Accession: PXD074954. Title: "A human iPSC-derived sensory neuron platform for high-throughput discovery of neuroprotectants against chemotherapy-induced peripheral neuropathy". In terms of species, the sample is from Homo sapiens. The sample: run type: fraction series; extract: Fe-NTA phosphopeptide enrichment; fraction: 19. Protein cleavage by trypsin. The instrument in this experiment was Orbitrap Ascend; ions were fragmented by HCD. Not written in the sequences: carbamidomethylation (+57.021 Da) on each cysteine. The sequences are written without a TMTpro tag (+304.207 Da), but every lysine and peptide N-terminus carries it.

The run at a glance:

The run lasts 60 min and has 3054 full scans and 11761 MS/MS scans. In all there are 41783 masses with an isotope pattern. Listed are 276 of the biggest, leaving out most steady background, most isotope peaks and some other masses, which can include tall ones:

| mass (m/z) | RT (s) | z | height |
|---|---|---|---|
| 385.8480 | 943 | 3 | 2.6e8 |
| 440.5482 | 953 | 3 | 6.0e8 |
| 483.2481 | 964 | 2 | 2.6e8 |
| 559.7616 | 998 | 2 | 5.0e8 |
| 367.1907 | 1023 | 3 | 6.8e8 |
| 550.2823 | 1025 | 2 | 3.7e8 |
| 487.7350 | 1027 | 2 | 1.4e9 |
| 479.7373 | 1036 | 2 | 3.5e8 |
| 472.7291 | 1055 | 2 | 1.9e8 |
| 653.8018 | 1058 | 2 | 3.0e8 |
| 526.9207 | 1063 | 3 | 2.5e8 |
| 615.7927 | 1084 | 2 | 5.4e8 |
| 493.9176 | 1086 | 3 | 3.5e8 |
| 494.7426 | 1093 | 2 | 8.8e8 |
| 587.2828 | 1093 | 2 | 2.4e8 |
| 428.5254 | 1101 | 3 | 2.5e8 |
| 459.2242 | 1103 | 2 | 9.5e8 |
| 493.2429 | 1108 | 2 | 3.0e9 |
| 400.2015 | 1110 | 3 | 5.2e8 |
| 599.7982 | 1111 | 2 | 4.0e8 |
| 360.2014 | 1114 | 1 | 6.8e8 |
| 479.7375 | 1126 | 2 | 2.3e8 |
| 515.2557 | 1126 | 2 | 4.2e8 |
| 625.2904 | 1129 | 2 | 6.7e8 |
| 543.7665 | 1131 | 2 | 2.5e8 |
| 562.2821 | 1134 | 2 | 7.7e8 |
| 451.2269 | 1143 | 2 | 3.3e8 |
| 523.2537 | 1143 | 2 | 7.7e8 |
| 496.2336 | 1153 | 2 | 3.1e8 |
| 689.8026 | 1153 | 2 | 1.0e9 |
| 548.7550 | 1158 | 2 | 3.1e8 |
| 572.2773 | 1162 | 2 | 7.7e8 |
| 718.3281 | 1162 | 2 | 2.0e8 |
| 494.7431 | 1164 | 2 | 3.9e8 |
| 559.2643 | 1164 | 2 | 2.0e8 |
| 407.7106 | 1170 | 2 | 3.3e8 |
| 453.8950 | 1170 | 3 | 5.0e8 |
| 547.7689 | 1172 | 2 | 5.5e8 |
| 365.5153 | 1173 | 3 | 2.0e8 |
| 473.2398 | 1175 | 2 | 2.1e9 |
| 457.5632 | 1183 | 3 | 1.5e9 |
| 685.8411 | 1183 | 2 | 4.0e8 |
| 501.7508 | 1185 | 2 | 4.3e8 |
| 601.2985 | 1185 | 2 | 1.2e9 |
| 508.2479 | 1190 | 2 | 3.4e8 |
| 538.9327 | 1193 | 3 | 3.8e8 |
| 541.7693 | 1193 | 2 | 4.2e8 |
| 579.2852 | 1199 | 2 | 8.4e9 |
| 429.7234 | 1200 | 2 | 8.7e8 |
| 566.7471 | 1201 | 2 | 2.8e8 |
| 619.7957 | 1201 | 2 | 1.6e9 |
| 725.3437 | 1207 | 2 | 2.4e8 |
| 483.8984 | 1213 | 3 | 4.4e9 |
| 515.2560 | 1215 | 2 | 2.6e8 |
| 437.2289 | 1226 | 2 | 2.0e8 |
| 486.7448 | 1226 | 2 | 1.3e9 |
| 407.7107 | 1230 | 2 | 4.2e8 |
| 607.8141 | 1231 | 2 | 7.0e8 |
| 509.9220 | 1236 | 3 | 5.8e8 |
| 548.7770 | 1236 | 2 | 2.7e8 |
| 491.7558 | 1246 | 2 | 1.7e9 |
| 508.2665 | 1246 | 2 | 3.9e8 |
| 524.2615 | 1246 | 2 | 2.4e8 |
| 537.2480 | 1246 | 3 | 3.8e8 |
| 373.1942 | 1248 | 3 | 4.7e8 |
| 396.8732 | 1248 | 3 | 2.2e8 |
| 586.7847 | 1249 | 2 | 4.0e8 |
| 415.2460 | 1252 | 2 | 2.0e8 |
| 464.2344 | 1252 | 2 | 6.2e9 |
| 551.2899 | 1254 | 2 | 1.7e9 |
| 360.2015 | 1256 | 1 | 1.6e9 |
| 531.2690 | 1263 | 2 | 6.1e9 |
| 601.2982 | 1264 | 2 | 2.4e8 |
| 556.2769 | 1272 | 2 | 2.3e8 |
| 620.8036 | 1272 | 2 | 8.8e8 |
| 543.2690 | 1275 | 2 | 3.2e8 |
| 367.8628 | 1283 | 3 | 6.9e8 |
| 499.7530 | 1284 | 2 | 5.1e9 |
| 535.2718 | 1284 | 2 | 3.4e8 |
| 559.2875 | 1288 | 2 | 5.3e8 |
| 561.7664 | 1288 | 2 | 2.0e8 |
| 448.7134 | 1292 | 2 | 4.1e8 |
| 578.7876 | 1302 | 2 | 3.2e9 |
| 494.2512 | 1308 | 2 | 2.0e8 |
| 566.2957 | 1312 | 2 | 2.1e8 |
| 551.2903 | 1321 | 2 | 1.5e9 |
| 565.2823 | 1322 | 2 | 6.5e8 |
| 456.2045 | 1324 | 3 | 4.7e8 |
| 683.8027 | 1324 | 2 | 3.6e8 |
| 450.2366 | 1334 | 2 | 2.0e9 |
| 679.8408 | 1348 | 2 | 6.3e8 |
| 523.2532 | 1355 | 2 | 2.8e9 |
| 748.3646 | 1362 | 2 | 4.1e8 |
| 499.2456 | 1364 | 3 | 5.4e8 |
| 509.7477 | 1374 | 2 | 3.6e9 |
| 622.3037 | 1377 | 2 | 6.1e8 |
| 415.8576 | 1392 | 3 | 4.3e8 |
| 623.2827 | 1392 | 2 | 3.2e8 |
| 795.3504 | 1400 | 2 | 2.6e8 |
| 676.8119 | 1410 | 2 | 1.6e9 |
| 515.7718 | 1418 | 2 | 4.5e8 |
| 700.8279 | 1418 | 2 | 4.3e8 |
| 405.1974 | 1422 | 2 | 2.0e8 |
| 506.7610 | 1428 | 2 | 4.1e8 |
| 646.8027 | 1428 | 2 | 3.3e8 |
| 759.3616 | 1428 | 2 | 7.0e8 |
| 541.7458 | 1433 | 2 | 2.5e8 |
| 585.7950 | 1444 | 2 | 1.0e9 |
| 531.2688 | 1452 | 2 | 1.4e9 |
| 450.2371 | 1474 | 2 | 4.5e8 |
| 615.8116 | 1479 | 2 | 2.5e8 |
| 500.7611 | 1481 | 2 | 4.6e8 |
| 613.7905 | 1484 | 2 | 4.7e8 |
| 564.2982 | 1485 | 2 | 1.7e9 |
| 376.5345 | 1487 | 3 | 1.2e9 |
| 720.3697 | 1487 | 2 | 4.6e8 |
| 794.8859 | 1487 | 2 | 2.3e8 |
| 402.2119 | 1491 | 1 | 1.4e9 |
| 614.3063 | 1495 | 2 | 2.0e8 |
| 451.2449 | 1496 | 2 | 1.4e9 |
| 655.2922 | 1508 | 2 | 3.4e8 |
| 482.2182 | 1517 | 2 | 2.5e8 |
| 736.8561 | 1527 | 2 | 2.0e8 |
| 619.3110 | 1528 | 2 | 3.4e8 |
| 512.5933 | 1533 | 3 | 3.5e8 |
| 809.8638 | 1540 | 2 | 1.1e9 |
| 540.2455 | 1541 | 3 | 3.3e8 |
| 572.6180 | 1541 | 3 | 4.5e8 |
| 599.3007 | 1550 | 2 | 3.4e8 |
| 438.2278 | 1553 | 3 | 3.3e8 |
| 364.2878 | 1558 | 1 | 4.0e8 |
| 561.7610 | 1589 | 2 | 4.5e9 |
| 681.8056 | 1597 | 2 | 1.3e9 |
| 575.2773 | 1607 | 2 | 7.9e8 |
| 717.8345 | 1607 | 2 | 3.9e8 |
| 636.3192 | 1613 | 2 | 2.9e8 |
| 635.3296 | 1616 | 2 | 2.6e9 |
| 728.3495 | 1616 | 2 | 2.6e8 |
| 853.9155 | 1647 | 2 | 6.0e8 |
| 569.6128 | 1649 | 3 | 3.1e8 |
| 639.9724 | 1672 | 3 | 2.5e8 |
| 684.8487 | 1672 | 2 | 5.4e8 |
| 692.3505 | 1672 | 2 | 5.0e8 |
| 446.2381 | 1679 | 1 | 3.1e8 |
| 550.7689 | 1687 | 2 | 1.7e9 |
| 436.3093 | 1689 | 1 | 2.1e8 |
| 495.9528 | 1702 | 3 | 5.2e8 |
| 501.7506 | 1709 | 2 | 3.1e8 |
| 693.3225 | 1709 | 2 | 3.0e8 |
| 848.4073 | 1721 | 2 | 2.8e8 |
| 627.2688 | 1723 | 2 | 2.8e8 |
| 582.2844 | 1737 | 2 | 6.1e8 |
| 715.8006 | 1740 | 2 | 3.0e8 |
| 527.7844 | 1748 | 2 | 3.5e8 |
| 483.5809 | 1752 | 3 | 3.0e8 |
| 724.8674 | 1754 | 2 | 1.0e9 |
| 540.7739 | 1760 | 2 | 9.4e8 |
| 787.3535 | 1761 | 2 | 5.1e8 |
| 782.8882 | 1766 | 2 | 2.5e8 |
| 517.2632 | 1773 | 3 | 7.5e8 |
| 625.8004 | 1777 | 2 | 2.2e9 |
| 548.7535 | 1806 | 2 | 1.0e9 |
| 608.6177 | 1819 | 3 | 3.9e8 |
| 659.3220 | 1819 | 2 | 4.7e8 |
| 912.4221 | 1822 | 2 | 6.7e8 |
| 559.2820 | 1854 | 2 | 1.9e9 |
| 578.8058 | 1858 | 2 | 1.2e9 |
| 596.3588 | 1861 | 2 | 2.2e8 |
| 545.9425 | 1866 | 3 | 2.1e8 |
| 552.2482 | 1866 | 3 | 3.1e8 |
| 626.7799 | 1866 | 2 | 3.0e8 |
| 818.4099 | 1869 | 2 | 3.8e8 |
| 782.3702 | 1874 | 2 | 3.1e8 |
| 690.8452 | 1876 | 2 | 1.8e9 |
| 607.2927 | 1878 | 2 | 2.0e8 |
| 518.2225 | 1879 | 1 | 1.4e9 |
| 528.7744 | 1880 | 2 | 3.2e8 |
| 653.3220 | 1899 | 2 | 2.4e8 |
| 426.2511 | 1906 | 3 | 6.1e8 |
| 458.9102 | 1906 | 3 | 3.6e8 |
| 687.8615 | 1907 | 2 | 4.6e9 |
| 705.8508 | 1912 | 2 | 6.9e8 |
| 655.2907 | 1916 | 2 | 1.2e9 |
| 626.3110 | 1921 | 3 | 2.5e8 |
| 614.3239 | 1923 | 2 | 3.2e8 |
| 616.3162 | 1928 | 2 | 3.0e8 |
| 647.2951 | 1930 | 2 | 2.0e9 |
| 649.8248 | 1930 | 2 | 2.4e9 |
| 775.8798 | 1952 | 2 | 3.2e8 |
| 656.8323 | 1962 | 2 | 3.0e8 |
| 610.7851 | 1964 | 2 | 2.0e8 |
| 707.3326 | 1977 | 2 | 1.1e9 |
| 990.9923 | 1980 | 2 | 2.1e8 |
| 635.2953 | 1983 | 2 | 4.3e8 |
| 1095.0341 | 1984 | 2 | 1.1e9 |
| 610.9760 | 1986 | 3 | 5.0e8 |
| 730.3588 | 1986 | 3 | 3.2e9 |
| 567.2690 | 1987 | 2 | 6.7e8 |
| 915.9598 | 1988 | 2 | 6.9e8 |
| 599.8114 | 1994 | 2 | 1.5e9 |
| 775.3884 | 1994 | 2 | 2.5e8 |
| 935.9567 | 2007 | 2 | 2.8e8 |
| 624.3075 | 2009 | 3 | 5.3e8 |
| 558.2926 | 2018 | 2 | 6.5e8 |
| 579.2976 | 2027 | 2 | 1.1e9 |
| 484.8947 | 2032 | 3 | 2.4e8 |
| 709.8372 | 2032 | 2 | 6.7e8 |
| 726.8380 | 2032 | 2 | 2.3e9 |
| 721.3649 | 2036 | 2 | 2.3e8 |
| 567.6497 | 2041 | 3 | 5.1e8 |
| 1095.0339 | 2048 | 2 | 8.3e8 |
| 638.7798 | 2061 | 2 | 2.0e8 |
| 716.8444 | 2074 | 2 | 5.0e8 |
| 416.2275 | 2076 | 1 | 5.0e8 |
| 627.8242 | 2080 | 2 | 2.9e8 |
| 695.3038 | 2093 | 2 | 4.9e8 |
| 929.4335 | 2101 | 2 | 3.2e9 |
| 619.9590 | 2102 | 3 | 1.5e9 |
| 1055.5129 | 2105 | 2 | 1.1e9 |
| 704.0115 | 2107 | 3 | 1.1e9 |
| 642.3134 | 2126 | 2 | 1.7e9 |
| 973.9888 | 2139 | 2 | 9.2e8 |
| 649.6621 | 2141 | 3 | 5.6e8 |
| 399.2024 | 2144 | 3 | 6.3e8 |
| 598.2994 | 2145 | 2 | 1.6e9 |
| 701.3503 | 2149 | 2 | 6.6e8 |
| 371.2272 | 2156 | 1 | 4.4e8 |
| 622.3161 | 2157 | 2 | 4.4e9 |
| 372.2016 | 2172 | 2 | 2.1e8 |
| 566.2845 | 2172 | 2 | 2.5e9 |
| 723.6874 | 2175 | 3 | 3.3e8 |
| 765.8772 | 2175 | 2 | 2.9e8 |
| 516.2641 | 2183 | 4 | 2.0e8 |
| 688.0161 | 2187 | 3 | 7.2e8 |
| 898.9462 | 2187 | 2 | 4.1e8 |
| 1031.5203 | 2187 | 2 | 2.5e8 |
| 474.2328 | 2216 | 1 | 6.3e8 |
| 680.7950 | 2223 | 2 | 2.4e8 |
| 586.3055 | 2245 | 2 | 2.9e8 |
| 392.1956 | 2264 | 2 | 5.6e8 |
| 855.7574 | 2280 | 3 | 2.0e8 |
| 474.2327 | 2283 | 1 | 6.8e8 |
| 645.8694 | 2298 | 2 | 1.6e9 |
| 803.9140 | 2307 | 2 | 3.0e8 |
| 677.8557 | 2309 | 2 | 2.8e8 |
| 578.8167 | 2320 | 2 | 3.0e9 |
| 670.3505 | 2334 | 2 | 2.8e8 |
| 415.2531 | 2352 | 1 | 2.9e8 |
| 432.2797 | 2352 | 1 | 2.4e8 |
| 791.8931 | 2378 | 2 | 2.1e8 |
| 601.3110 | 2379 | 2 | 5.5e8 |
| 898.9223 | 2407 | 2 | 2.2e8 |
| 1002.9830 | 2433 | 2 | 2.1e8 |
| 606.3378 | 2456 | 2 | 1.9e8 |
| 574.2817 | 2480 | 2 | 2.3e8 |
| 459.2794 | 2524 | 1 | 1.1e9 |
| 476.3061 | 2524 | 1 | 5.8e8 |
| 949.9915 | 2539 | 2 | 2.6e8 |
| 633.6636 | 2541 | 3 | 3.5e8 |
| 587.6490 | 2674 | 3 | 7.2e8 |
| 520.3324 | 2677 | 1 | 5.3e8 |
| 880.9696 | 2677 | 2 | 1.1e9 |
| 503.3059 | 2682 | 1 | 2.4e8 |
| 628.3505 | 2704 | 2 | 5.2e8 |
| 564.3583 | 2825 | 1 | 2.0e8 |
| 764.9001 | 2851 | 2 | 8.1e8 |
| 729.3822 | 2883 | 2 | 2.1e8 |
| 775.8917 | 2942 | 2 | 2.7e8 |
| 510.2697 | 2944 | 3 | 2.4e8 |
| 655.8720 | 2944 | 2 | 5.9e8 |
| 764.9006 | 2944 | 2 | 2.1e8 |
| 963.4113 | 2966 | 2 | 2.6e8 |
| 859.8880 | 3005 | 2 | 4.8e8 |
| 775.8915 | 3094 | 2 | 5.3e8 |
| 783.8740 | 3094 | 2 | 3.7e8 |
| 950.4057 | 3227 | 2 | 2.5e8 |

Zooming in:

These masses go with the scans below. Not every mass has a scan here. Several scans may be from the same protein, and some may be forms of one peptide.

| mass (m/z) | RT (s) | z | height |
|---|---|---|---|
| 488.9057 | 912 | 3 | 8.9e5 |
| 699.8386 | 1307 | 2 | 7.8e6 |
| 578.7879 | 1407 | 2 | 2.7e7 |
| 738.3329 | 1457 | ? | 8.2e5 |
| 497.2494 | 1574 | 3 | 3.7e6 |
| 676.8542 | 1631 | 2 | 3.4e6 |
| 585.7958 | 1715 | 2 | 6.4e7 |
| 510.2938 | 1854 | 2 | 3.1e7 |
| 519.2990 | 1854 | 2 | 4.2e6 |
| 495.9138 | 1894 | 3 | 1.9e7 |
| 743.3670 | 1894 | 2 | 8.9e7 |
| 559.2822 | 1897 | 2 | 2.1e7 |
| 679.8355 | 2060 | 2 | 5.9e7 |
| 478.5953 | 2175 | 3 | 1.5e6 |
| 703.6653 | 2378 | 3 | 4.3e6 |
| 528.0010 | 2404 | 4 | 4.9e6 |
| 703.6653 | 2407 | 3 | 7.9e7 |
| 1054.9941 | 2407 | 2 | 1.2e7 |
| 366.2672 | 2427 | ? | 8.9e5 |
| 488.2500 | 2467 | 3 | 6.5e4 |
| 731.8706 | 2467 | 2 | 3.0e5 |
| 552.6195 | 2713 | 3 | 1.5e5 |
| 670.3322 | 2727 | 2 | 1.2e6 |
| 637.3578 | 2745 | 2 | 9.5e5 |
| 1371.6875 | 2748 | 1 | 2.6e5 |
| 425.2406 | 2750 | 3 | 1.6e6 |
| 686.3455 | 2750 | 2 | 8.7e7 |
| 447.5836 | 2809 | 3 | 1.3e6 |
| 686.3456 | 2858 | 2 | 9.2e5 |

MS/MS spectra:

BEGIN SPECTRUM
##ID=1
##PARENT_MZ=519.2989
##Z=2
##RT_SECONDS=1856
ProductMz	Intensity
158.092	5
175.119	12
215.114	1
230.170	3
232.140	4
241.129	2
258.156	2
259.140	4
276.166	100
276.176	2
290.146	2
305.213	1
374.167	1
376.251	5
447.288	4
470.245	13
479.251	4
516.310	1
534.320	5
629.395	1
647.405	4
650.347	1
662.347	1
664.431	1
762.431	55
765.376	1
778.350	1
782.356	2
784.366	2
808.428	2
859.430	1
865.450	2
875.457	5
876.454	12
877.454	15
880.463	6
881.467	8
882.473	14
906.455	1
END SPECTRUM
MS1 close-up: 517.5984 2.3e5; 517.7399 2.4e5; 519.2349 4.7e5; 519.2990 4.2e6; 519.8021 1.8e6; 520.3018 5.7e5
Candidates: {"AASLDTR": "99%"}
Peak annotations:
175.12,y1
276.17,y2
662.35,y6
376.25,b1
447.29,b2
534.32,b3
647.41,b4
762.43,b5
158.09,y1-NH3
258.16,y2-H2O
259.14,y2-NH3
374.17,y3-NH3
516.31,b3-H2O
629.40,b4-H2O
305.21,cleaved tag

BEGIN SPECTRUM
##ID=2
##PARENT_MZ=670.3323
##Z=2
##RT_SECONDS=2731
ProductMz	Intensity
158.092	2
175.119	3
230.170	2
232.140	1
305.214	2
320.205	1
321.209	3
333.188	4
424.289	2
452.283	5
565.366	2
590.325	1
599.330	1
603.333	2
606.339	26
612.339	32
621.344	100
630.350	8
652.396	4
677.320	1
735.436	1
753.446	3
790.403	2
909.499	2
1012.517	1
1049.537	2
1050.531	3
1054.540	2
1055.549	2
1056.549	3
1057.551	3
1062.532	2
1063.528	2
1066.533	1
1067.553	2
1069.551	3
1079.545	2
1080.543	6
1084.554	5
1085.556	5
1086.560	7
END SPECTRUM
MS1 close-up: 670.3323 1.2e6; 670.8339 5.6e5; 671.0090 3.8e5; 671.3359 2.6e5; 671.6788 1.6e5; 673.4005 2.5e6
Candidates: {"FLSTSS(+79.97)TGR": "55%", "FLSTS(+79.97)STGR": "40%"}
Too few site-determining ions to place the modification firmly.
Peak annotations, assuming the first:
175.12,y1
232.14,y2
333.19,y3
452.28,b1
565.37,b2
652.40,b3
753.45,b4
158.09,y1-NH3
677.32,y7-H3PO4
790.40,y8-H3PO4
735.44,b4-H2O
909.50,b6-H3PO4
424.29,a1
621.34,prec-H3PO4²⁺
305.21,cleaved tag

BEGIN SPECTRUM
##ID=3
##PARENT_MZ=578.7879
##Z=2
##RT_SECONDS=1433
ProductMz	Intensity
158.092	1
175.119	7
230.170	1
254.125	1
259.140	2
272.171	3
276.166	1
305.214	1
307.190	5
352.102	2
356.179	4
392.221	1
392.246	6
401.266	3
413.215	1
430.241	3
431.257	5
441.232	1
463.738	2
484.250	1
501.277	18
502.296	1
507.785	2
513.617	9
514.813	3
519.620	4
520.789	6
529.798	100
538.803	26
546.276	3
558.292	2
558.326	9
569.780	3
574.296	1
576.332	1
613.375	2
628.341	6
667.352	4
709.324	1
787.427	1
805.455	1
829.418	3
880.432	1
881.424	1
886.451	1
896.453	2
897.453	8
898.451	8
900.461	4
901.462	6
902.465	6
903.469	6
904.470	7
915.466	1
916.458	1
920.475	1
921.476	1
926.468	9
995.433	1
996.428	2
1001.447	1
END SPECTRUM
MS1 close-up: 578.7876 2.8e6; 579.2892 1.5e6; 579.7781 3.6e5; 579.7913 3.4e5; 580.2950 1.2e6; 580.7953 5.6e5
Candidates: {"SPS(+79.97)PGATR": "95%"}
Peak annotations:
175.12,y1
276.17,y2
501.28,y5
392.25,b1
158.09,y1-NH3
259.14,y2-NH3
484.25,y5-NH3
667.35,y7-H3PO4
529.80,prec-H3PO4²⁺
569.78,prec-H2O²⁺
305.21,cleaved tag

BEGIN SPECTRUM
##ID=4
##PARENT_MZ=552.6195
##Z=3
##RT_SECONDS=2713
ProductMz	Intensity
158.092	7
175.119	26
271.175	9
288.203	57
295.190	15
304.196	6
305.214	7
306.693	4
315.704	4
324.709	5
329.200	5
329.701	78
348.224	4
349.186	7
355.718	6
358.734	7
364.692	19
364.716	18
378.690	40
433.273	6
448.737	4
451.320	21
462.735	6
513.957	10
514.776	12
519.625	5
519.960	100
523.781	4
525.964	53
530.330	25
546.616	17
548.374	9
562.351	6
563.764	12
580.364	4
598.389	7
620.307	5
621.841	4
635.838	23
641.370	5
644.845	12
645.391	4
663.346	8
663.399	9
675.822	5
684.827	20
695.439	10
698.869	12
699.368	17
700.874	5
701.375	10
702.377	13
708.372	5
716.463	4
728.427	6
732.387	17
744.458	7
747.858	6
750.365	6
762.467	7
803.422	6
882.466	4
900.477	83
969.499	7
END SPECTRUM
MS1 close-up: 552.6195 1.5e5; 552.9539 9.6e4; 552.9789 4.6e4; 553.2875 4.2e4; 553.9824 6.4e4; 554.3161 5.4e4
Candidates: {"QRS(+79.97)PASDLELR": "99%"}
Peak annotations:
175.12,y1
288.20,y2
530.33,y4
732.39,y6
803.42,y7
900.48,y8
433.27,b1
295.19,b2²⁺
378.69,b3²⁺
462.74,b5²⁺
563.76,b7²⁺
620.31,b8²⁺
684.83,b9²⁺
158.09,y1-NH3
271.18,y2-NH3
882.47,y8-H2O
969.50,y9-H3PO4
329.70,b3-H3PO4²⁺
514.78,b7-H3PO4²⁺
635.84,b9-H3PO4²⁺
675.82,b9-H2O²⁺
519.96,prec-H3PO4³⁺
546.62,prec-H2O³⁺
305.21,cleaved tag

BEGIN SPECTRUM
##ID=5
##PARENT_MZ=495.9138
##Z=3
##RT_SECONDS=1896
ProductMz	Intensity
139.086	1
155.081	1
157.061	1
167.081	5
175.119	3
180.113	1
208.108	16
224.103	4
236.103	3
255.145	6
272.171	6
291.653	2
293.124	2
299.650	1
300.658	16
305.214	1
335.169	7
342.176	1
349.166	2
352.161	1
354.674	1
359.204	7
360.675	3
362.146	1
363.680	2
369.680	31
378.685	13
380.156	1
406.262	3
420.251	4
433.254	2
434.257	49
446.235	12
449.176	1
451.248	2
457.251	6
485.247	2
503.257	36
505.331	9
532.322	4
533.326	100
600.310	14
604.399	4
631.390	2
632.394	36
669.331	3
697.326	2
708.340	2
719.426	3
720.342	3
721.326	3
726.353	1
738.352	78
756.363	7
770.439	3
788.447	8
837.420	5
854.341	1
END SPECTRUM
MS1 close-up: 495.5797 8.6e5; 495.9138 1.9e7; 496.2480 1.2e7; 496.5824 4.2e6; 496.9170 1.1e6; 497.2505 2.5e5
Candidates: {"EVVSS(+79.97)PGSSPR": "99%"}
Peak annotations:
175.12,y1
272.17,y2
359.20,y3
446.24,y4
503.26,y5
600.31,y6
300.66,y6²⁺
854.34,y8
434.26,b1
533.33,b2
632.39,b3
719.43,b4
255.15,y2-NH3
342.18,y3-NH3
485.25,y5-H2O
291.65,y6-H2O²⁺
669.33,y7-H3PO4
335.17,y7-H3PO4²⁺
756.36,y8-H3PO4
378.69,y8-H3PO4²⁺
788.45,b5-H3PO4
406.26,a1
505.33,a2
604.40,a3
155.08,internal PG
305.21,cleaved tag

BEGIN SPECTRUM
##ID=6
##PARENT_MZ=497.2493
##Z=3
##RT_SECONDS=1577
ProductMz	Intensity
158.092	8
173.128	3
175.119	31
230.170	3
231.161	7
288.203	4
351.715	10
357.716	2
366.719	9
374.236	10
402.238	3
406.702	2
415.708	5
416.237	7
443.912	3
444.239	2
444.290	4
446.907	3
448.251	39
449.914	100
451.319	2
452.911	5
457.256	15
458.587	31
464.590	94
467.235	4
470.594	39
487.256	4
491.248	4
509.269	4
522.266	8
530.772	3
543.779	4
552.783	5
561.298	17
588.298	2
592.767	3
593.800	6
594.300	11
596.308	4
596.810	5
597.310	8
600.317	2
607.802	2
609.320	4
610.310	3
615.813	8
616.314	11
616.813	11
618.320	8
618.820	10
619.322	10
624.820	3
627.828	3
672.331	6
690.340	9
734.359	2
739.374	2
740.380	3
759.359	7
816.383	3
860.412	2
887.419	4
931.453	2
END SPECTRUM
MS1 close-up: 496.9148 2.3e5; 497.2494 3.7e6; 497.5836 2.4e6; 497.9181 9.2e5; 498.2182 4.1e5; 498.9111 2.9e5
Candidates: {"RATS(+79.97)EGESLR": "95%"}
Peak annotations:
175.12,y1
288.20,y2
561.30,y5
690.34,y6
231.16,b1²⁺
158.09,y1-NH3
672.33,y6-H2O
759.36,y7-H3PO4
860.41,y8-H3PO4
931.45,y9-H3PO4
351.72,b4-H3PO4²⁺
416.24,b5-H3PO4²⁺
509.27,b7-H3PO4²⁺
552.78,b8-H3PO4²⁺
592.77,b8-H2O²⁺
609.32,b9-H3PO4²⁺
464.59,prec-H3PO4³⁺
491.25,prec-H2O³⁺

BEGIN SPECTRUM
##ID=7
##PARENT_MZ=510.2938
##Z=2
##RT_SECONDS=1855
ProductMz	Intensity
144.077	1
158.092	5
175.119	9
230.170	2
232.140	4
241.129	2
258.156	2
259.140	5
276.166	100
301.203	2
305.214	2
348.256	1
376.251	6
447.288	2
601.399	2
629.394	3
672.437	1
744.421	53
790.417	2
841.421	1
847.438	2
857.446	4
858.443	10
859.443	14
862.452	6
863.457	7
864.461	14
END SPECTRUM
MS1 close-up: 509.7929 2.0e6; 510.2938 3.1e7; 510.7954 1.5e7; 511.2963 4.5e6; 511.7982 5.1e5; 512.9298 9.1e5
Relative to scan 1, this peptide measures about 18.01 Da lighter. The peaks in common include that scan's b1, b2, y1 and y2. Shifted by that mass: that scan's b4 to 629.39, b5 to 744.42.
Candidates: {"AAS(-18.01)LDTR": "85%"}
Peak annotations:
175.12,y1
276.17,y2
376.25,b1
447.29,b2
629.39,b4
744.42,b5
158.09,y1-NH3
258.16,y2-H2O
259.14,y2-NH3
348.26,a1
601.40,a4
305.21,cleaved tag

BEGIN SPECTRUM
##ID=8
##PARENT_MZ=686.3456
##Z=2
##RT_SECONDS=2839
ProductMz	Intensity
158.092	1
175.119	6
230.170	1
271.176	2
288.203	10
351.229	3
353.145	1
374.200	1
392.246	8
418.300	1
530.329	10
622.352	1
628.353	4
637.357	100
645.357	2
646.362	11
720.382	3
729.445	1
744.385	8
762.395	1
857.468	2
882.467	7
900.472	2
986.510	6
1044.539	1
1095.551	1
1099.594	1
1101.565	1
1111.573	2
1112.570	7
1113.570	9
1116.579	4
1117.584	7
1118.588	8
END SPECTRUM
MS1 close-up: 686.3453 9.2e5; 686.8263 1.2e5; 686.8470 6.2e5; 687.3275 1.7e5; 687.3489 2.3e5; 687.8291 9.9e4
Against scan 4, this peptide measures about 284.16 Da lighter. Shared peaks include scan 4's y1, y2 and y4.
Candidates: {"SPAS(+79.97)DLELR": "85%", "S(+79.97)PASDLELR": "15%"}
Too few site-determining ions to place the modification firmly.
Peak annotations, assuming the first:
175.12,y1
288.20,y2
530.33,y4
645.36,y5
392.25,b1
158.09,y1-NH3
271.18,y2-NH3
882.47,y8-H3PO4
744.39,b5-H3PO4
857.47,b6-H3PO4
986.51,b7-H3PO4
1099.59,b8-H3PO4
637.36,prec-H3PO4²⁺

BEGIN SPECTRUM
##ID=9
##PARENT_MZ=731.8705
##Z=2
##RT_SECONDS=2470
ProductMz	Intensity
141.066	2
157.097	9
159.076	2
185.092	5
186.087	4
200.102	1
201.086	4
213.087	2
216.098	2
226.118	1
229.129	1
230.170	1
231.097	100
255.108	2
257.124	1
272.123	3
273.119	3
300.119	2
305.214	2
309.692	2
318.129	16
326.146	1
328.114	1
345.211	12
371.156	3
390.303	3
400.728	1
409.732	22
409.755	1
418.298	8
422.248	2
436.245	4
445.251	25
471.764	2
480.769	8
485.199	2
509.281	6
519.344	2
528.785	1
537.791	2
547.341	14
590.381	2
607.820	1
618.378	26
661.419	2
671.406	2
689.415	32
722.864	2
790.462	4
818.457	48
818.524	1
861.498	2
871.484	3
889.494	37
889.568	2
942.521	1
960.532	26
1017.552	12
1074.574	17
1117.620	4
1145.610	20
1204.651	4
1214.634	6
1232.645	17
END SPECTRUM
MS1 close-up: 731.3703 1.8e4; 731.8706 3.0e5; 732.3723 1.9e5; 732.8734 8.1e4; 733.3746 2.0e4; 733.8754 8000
Candidates: {"LEAAEAAGGASPD": "99%"}
Peak annotations:
231.10,y2
318.13,y3
418.30,b1
547.34,b2
618.38,b3
689.42,b4
818.46,b5
889.49,b6
960.53,b7
1017.55,b8
1074.57,b9
1145.61,b10
1232.65,b11
213.09,y2-H2O
300.12,y3-H2O
371.16,y4-H2O
485.20,y6-H2O
671.41,b4-H2O
871.48,b6-H2O
942.52,b7-H2O
1214.63,b11-H2O
390.30,a1
519.34,a2
590.38,a3
661.42,a4
790.46,a5
861.50,a6
1117.62,a10
1204.65,a11
722.86,prec-H2O²⁺
141.07,internal AS-H2O
157.10,internal SP-CO
159.08,internal AS
185.09,internal SP
186.09,internal AGG
200.10,internal AAG
201.09,internal EA
216.10,internal GAS
257.12,internal AAGG
272.12,internal EAA
273.12,internal GGAS
305.21,cleaved tag

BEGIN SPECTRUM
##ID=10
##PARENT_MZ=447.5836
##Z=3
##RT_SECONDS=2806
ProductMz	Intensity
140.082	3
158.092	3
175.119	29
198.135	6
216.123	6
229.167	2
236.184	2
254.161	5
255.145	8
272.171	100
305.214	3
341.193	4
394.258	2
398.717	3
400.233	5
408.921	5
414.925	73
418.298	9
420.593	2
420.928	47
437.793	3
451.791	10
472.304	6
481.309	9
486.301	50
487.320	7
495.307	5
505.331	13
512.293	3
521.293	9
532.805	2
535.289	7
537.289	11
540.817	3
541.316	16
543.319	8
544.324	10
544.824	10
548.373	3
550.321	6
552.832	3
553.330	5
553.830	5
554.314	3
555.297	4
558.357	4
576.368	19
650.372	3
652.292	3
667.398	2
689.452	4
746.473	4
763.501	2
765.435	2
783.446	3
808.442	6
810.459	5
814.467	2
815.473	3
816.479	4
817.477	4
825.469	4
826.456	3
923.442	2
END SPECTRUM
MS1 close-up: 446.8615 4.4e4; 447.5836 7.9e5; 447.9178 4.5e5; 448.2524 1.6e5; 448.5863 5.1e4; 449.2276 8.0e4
Candidates: {"LSALGRS(+79.97)PR": "99%"}
Peak annotations:
175.12,y1
272.17,y2
652.29,y5
923.44,y8
418.30,b1
505.33,b2
576.37,b3
689.45,b4
746.47,b5
451.79,b6²⁺
535.29,b7²⁺
158.09,y1-NH3
254.16,y2-H2O
255.15,y2-NH3
341.19,y3-H3PO4
554.31,y5-H3PO4
667.40,y6-H3PO4
825.47,y8-H3PO4
487.32,b2-H2O
558.36,b3-H2O
486.30,b7-H3PO4²⁺
548.37,a3
414.93,prec-H3PO4³⁺
305.21,cleaved tag

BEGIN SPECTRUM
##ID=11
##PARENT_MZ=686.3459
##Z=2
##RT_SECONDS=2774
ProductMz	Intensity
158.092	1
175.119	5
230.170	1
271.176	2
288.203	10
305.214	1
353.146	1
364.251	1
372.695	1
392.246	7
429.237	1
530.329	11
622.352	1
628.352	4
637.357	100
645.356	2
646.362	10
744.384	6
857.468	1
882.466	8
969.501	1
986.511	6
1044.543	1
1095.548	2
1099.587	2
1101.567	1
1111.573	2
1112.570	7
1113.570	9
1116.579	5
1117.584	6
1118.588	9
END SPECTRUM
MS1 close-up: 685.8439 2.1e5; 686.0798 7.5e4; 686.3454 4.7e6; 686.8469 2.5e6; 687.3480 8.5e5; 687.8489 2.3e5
Same precursor as scan 8. The peaks in common include that scan's b1, y1, y2, y4 and y5.
Candidates: {"SPAS(+79.97)DLELR": "95%"}
Peak annotations:
175.12,y1
288.20,y2
530.33,y4
645.36,y5
392.25,b1
158.09,y1-NH3
271.18,y2-NH3
882.47,y8-H3PO4
744.38,b5-H3PO4
857.47,b6-H3PO4
986.51,b7-H3PO4
1099.59,b8-H3PO4
364.25,a1
637.36,prec-H3PO4²⁺
305.21,cleaved tag

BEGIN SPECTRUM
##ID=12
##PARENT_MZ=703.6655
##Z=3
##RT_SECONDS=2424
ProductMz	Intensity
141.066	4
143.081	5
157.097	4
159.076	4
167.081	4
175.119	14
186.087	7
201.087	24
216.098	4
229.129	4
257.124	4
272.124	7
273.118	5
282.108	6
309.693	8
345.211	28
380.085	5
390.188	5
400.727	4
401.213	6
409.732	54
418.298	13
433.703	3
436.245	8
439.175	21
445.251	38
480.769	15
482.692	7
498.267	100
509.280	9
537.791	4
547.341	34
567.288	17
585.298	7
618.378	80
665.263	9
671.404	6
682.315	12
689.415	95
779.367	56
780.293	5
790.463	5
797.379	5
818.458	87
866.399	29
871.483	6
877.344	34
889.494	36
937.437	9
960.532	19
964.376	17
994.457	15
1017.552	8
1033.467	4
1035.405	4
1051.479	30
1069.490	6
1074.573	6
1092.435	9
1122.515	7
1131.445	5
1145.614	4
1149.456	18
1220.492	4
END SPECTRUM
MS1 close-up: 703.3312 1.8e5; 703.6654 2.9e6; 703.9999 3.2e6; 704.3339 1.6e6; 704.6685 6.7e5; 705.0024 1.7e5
Compared with scan 9, this peptide measures about 646.25 Da heavier. The peaks in common include that scan's b3, b4, b5, b6, b7, b8, b9 and b10. Moved by the same mass: that scan's y2 to 877.34 (y7 here), y3 to 964.38 (y8 here).
Candidates: {"LEAAEAAGGASPDS(+79.97)PPER": "99%"}
Peak annotations:
175.12,y1
401.21,y3
498.27,y4
665.26,y5
780.29,y6
877.34,y7
439.18,y7²⁺
964.38,y8
482.69,y8²⁺
1035.41,y9
1092.44,y10
1149.46,y11
1220.49,y12
418.30,b1
547.34,b2
618.38,b3
689.42,b4
818.46,b5
889.49,b6
960.53,b7
1017.55,b8
1074.57,b9
1145.61,b10
567.29,y5-H3PO4
682.32,y6-H3PO4
779.37,y7-H3PO4
390.19,y7-H3PO4²⁺
866.40,y8-H3PO4
433.70,y8-H3PO4²⁺
937.44,y9-H3PO4
994.46,y10-H3PO4
1051.48,y11-H3PO4
1131.45,y11-H2O
1122.52,y12-H3PO4
671.40,b4-H2O
871.48,b6-H2O
790.46,a5
141.07,internal AS-H2O
143.08,internal AA
159.08,internal AS
186.09,internal AGG
201.09,internal EA
216.10,internal GAS
257.12,internal AAGG
272.12,internal EAA
273.12,internal GGAS
380.09,internal PDS(+79.97)

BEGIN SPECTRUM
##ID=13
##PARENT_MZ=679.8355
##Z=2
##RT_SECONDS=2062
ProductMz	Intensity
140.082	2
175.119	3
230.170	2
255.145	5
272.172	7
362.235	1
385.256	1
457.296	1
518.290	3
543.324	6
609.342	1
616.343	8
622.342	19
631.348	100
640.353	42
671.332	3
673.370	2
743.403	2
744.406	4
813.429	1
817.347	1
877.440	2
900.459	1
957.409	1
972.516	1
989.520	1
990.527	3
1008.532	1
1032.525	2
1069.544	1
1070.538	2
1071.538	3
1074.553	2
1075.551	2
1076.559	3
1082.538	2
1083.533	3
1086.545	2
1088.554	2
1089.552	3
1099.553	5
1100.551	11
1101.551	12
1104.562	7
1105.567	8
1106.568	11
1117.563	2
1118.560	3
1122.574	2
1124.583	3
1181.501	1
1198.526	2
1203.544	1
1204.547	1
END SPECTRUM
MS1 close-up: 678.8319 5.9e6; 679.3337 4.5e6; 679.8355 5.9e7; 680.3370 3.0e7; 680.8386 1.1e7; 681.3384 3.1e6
Candidates: {"GSS(+79.97)AESALPR": "55%", "GS(+79.97)SAESALPR": "35%"}
Too few site-determining ions to place the modification firmly.
Peak annotations, assuming the first:
175.12,y1
272.17,y2
385.26,y3
543.32,y5
743.40,y7
362.24,b1
255.15,y2-NH3
518.29,b3-H3PO4
989.52,b8-H3PO4

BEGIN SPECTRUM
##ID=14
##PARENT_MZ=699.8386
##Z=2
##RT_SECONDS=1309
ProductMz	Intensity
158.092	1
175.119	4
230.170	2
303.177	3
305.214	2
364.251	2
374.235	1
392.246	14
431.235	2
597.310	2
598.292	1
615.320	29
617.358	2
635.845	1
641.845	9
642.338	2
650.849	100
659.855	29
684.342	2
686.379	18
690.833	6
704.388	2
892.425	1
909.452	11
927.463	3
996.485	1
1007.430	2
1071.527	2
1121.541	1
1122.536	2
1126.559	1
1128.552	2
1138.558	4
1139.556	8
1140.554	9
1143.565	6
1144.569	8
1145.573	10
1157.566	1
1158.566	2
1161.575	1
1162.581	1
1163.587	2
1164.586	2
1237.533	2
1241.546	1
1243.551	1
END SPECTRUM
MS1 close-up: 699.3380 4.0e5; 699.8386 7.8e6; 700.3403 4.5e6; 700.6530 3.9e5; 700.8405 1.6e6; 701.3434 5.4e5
Candidates: {"SPQS(+79.97)PSQGAR": "98%"}
Peak annotations:
175.12,y1
303.18,y3
431.24,y4
615.32,y6
1007.43,y9
392.25,b1
617.36,b3
158.09,y1-NH3
597.31,y6-H2O
598.29,y6-NH3
684.34,y7-H3PO4
909.45,y9-H3PO4
686.38,b4-H3PO4
364.25,a1
650.85,prec-H3PO4²⁺
690.83,prec-H2O²⁺
305.21,cleaved tag

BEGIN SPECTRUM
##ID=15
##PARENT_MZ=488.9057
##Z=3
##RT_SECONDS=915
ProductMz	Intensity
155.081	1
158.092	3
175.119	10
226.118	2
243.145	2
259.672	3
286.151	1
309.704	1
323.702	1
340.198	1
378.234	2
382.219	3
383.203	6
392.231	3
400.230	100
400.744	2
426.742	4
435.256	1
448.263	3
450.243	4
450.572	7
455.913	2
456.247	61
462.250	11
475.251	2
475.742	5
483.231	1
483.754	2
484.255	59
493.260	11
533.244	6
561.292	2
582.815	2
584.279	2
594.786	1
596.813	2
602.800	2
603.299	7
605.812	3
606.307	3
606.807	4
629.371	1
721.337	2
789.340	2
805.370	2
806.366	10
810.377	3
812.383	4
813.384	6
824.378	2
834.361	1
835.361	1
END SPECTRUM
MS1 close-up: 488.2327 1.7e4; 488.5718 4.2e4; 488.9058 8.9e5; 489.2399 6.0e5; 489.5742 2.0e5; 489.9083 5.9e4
Candidates: {"GRQHS(+79.97)DPGAR": "99%"}
Peak annotations:
175.12,y1
400.23,y4
259.67,b2²⁺
323.70,b3²⁺
392.23,b4²⁺
533.24,b6²⁺
158.09,y1-NH3
286.15,y3-NH3
382.22,y4-H2O
383.20,y4-NH3
584.28,y6-H3PO4
721.34,y7-H3PO4
629.37,b3-NH3
426.74,b5-H3PO4²⁺
484.26,b6-H3PO4²⁺
561.29,b8-H3PO4²⁺
596.81,b9-H3PO4²⁺
456.25,prec-H3PO4³⁺
483.23,prec-NH3³⁺
155.08,internal PG
226.12,internal PGA

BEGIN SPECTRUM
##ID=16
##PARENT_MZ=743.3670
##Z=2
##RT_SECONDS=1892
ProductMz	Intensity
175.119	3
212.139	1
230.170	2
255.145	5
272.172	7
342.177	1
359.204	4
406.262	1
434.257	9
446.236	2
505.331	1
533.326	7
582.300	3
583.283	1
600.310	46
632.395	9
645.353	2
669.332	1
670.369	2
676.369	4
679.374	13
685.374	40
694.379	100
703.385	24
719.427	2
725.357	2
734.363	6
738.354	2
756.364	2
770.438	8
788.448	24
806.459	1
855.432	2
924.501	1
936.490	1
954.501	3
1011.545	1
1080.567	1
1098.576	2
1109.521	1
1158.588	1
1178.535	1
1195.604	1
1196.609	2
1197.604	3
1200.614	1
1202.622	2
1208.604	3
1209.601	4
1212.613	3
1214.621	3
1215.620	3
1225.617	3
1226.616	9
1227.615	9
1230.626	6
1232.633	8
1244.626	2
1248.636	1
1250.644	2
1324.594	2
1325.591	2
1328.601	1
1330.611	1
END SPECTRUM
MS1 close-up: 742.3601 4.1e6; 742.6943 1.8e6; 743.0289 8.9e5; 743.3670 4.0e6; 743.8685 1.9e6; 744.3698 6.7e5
The same neutral mass as scan 5, at another charge and at about the same time. Shared peaks include that scan's b2, b3, b4, y1, y2, y3, y4 and y6.
Candidates: {"EVVSS(+79.97)PGSSPR": "99%"}
Peak annotations:
175.12,y1
272.17,y2
359.20,y3
446.24,y4
600.31,y6
434.26,b1
533.33,b2
632.40,b3
719.43,b4
255.15,y2-NH3
342.18,y3-NH3
582.30,y6-H2O
583.28,y6-NH3
669.33,y7-H3PO4
756.36,y8-H3PO4
855.43,y9-H3PO4
954.50,y10-H3PO4
788.45,b5-H3PO4
1109.52,b8-H2O
406.26,a1
505.33,a2
694.38,prec-H3PO4²⁺
734.36,prec-H2O²⁺

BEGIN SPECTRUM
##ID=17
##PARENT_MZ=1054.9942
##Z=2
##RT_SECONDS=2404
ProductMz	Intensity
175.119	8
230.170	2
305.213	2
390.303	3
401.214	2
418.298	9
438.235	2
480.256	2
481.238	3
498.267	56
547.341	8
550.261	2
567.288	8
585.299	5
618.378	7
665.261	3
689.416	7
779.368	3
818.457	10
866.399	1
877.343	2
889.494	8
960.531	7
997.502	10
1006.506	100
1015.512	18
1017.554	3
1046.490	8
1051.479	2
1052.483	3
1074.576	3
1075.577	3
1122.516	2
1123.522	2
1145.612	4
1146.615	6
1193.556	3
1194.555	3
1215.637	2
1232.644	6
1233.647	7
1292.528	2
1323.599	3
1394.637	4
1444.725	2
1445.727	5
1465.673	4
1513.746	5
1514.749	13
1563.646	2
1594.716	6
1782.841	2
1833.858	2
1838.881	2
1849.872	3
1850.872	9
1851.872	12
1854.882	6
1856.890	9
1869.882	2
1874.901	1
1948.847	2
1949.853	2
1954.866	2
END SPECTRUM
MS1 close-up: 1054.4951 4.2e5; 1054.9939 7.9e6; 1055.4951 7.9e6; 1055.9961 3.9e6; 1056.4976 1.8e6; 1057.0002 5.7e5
The same neutral mass as scan 12, in a different charge state and at about the same time. Shared peaks include scan 12's b8, b9, b10, y1, y3, y4, y5 and y7.
Candidates: {"LEAAEAAGGASPDS(+79.97)PPER": "99%"}
Peak annotations:
175.12,y1
401.21,y3
498.27,y4
665.26,y5
877.34,y7
418.30,b1
547.34,b2
618.38,b3
689.42,b4
818.46,b5
889.49,b6
960.53,b7
1017.55,b8
1074.58,b9
1145.61,b10
1232.64,b11
1444.73,b13
480.26,y4-H2O
481.24,y4-NH3
567.29,y5-H3PO4
779.37,y7-H3PO4
866.40,y8-H3PO4
1051.48,y11-H3PO4
1122.52,y12-H3PO4
1193.56,y13-H3PO4
1513.75,b14-H3PO4
390.30,a1
1046.49,prec-NH3²⁺
305.21,cleaved tag
1075.58,b9 13C
1123.52,y12-H3PO4 13C
1146.62,b10 13C
1194.56,y13-H3PO4 13C
1233.65,b11 13C

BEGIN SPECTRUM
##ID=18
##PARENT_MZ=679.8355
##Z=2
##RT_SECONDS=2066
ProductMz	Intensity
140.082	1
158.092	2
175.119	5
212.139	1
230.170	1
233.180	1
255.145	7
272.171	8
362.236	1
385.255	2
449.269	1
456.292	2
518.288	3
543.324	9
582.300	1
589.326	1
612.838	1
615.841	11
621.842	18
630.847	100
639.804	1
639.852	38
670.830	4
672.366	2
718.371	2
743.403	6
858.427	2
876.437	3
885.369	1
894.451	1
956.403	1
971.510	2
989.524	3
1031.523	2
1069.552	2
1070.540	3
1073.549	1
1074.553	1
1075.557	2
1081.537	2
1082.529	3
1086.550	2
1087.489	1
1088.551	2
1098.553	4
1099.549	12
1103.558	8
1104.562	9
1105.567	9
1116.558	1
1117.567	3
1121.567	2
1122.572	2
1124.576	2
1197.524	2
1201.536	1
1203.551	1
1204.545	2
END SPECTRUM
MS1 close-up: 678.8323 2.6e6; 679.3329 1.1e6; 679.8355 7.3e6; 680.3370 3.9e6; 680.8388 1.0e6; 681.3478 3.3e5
Candidates: {"GSS(+79.97)AESALPR": "95%"}
Peak annotations:
175.12,y1
272.17,y2
385.26,y3
456.29,y4
543.32,y5
672.37,y6
743.40,y7
362.24,b1
449.27,b2
1087.49,b8
158.09,y1-NH3
255.15,y2-NH3
518.29,b3-H3PO4
589.33,b4-H3PO4
718.37,b5-H3PO4
885.37,b6-H2O
876.44,b7-H3PO4
956.40,b7-H2O
989.52,b8-H3PO4
630.85,prec-H3PO4²⁺
670.83,prec-H2O²⁺

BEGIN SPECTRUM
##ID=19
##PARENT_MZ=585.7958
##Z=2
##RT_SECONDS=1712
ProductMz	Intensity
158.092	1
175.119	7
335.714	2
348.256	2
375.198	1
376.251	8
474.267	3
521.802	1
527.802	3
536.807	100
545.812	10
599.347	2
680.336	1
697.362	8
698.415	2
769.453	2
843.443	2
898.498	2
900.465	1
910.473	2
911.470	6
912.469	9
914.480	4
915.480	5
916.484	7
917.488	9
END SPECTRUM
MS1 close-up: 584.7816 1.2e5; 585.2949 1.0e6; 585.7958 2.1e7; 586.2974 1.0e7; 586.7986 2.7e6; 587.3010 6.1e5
Candidates: {"APGS(+79.97)VAER": "99%"}
Peak annotations:
175.12,y1
375.20,y3
474.27,y4
376.25,b1
158.09,y1-NH3
697.36,y7-H3PO4
599.35,b4-H3PO4
698.42,b5-H3PO4
769.45,b6-H3PO4
898.50,b7-H3PO4
348.26,a1
536.81,prec-H3PO4²⁺

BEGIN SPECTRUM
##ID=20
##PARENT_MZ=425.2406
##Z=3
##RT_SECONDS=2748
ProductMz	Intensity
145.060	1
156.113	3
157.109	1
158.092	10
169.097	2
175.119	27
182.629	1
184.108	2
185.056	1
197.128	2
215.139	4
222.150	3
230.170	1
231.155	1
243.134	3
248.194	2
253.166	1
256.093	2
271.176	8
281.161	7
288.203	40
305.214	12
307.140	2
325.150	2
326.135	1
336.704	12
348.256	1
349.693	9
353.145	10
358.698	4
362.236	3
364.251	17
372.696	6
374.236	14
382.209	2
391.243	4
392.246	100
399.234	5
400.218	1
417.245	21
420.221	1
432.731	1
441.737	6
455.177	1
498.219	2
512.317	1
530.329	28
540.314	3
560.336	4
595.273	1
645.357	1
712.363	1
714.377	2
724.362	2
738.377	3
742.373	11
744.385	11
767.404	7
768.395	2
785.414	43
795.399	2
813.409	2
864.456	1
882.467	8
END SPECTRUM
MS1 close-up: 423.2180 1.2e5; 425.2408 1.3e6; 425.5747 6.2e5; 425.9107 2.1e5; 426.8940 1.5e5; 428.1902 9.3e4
Compared with scan 8, this peptide measures about 97.98 Da lighter. The peaks in common include scan 8's b1, y1, y2, y4 and y5.
Candidates: {"SPAS(-18.01)DLELR": "90%"}
Peak annotations:
175.12,y1
288.20,y2
417.25,y3
530.33,y4
645.36,y5
714.38,y6
785.41,y7
882.47,y8
441.74,y8²⁺
392.25,b1
560.34,b3
744.39,b5
157.11,y1-H2O
158.09,y1-NH3
271.18,y2-NH3
399.23,y3-H2O
400.22,y3-NH3
512.32,y4-H2O
767.40,y7-H2O
768.40,y7-NH3
864.46,y8-H2O
432.73,y8-H2O²⁺
364.25,a1
169.10,internal PA
185.06,internal S(-18.01)D
215.14,internal LE-CO
243.13,internal LE
256.09,internal AS(-18.01)D
353.15,internal PAS(-18.01)D
595.27,internal PAS(-18.01)DLE
305.21,cleaved tag

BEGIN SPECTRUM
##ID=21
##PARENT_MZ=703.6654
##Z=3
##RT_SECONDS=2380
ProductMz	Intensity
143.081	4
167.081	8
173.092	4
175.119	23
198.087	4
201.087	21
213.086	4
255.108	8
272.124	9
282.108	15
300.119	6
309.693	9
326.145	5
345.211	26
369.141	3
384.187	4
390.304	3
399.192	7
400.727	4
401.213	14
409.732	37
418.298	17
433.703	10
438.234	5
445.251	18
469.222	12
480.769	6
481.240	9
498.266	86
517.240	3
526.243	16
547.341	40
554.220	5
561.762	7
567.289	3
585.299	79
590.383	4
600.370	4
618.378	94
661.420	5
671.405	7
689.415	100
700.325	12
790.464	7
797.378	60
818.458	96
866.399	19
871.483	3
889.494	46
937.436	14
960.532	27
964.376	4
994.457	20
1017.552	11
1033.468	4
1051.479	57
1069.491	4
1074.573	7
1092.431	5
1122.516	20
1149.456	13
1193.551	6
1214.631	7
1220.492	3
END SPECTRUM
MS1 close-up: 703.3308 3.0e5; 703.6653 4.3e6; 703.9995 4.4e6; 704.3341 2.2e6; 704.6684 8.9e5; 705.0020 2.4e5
Same precursor as scan 12. A modification may sit on another residue here, which would move the fragments between the two sites. Recurring here: that scan's b9, y1, y3, y4, y8, y10, y11 and y12.
Candidates: {"LEAAEAAGGAS(+79.97)PDSPPER": "99%"}
Peak annotations:
175.12,y1
401.21,y3
498.27,y4
585.30,y5
700.33,y6
797.38,y7
399.19,y7²⁺
964.38,y8
1092.43,y10
1149.46,y11
1220.49,y12
418.30,b1
547.34,b2
618.38,b3
689.42,b4
818.46,b5
889.49,b6
960.53,b7
1017.55,b8
1074.57,b9
384.19,y3-NH3
481.24,y4-NH3
567.29,y5-H2O
866.40,y8-H3PO4
433.70,y8-H3PO4²⁺
937.44,y9-H3PO4
469.22,y9-H3PO4²⁺
994.46,y10-H3PO4
1051.48,y11-H3PO4
526.24,y11-H3PO4²⁺
1122.52,y12-H3PO4
561.76,y12-H3PO4²⁺
1193.55,y13-H3PO4
600.37,b3-H2O
671.41,b4-H2O
871.48,b6-H2O
1214.63,b11-H3PO4
390.30,a1
590.38,a3
661.42,a4
790.46,a5
143.08,internal AA
173.09,internal EA-CO
201.09,internal EA
213.09,internal PD
272.12,internal EAA
282.11,internal PDS-H2O
300.12,internal PDS

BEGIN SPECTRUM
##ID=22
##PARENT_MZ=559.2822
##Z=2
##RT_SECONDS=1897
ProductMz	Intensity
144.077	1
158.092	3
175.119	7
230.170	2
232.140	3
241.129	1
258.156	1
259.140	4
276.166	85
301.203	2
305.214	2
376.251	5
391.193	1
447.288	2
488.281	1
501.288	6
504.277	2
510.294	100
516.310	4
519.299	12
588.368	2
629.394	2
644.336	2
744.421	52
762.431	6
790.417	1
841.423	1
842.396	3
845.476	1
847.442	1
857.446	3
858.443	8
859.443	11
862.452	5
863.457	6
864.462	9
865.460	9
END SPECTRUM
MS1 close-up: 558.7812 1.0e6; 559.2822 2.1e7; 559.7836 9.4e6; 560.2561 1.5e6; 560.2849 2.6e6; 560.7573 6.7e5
Against scan 1, the neutral mass is about 79.97 Da heavier. Recurring here: scan 1's b1, b2, y1 and y2. Moved by the same mass: that scan's b5 to 842.40.
Candidates: {"AAS(+79.97)LDTR": "99%"}
Peak annotations:
175.12,y1
276.17,y2
391.19,y3
504.28,y4
376.25,b1
447.29,b2
842.40,b5
158.09,y1-NH3
258.16,y2-H2O
259.14,y2-NH3
644.34,y6-H3PO4
516.31,b3-H3PO4
629.39,b4-H3PO4
744.42,b5-H3PO4
845.48,b6-H3PO4
510.29,prec-H3PO4²⁺
305.21,cleaved tag

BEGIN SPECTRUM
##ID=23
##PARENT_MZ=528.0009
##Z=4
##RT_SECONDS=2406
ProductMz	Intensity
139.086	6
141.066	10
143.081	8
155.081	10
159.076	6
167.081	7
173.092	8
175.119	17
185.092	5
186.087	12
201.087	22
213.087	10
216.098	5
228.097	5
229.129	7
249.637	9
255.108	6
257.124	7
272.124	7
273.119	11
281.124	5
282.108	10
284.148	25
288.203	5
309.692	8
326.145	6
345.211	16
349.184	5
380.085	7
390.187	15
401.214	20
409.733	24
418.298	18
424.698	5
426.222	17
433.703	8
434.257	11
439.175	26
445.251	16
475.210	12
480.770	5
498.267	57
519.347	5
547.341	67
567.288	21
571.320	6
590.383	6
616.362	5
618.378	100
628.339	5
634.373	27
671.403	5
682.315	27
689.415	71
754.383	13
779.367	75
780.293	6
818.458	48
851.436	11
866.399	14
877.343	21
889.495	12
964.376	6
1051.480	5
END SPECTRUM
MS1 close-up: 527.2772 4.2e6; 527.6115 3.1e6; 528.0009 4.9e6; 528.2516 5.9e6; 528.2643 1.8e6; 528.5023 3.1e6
Same neutral mass as scan 21, in a different charge state and at about the same time. A modification may sit on another residue here, which would move the fragments between the two sites. Recurring here: that scan's b3, b4, b5, b6, y1, y3, y4 and y8.
Candidates: {"LEAAEAAGGASPDS(+79.97)PPER": "99%"}
Peak annotations:
175.12,y1
401.21,y3
498.27,y4
249.64,y4²⁺
780.29,y6
877.34,y7
439.18,y7²⁺
964.38,y8
418.30,b1
547.34,b2
618.38,b3
689.42,b4
818.46,b5
889.50,b6
567.29,y5-H3PO4
284.15,y5-H3PO4²⁺
682.32,y6-H3PO4
779.37,y7-H3PO4
390.19,y7-H3PO4²⁺
866.40,y8-H3PO4
433.70,y8-H3PO4²⁺
1051.48,y11-H3PO4
671.40,b4-H2O
519.35,a2
590.38,a3
141.07,internal AS-H2O
143.08,internal AA
159.08,internal AS
167.08,internal SP-H2O
173.09,internal EA-CO
185.09,internal SP
186.09,internal AGG
201.09,internal EA
213.09,internal PD
216.10,internal GAS
257.12,internal AAGG
272.12,internal EAA
273.12,internal GGAS
380.09,internal PDS(+79.97)

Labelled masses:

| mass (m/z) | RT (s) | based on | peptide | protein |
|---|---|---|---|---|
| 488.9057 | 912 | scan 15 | GRQHS(+79.97)DPGAR | CBARP |
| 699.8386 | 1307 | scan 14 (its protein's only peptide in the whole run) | SPQS(+79.97)PSQGAR | PROB1 (rests on one peptide) |
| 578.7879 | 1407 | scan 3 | SPS(+79.97)PGATR | SPEG |
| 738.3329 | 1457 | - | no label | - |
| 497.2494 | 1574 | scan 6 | RATS(+79.97)EGESLR | SPEG |
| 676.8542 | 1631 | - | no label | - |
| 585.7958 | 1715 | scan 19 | APGS(+79.97)VAER | SPEG |
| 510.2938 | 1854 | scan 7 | AAS(-18.01)LDTR | CBARP |
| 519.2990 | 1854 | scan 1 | AASLDTR | CBARP |
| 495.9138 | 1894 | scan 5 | EVVSS(+79.97)PGSSPR | SPEG |
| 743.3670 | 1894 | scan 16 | EVVSS(+79.97)PGSSPR | SPEG |
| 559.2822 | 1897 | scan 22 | AAS(+79.97)LDTR | CBARP |
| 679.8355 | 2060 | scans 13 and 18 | GSS(+79.97)AESALPR | SPEG |
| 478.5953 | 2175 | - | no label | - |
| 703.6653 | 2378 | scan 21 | LEAAEAAGGAS(+79.97)PDSPPER | CBARP |
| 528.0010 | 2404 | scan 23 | LEAAEAAGGASPDS(+79.97)PPER | CBARP |
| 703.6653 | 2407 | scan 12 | LEAAEAAGGASPDS(+79.97)PPER | CBARP |
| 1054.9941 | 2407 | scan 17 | LEAAEAAGGASPDS(+79.97)PPER | CBARP |
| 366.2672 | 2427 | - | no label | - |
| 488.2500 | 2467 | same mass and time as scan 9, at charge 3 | LEAAEAAGGASPD | CBARP |
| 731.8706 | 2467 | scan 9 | LEAAEAAGGASPD | CBARP |
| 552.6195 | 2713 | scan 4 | QRS(+79.97)PASDLELR | SPEG |
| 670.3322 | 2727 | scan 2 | FLSTSS(+79.97)TGR (site uncertain) | CBARP |
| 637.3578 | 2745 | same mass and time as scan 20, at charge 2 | SPAS(-18.01)DLELR | SPEG |
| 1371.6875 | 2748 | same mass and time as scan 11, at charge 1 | SPAS(+79.97)DLELR | SPEG |
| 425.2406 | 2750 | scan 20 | SPAS(-18.01)DLELR | SPEG |
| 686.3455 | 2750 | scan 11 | SPAS(+79.97)DLELR | SPEG |
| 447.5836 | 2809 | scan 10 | LSALGRS(+79.97)PR | SPEG |
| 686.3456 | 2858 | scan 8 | SPAS(+79.97)DLELR (site uncertain) | SPEG |

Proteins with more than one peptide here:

- Scans 1, 2, 7, 9, 12, 15, 17, 21, 22 and 23: 5 peptides of Voltage-dependent calcium channel beta subunit-associated regulatory protein (CBARP, Q8N350). These scans cover residues 122-130, 320-326, 386-403 and 584-593 of its 705 residues.
- Scans 3, 4, 5, 6, 8, 10, 11, 13, 16, 18, 19 and 20: 8 peptides of Striated muscle preferentially expressed protein kinase (SPEG, Q15772). These scans cover residues 384-392, 459-466, 483-493, 2013-2022, 2045-2052, 2493-2502 and 2937-2947 of its 3267 residues.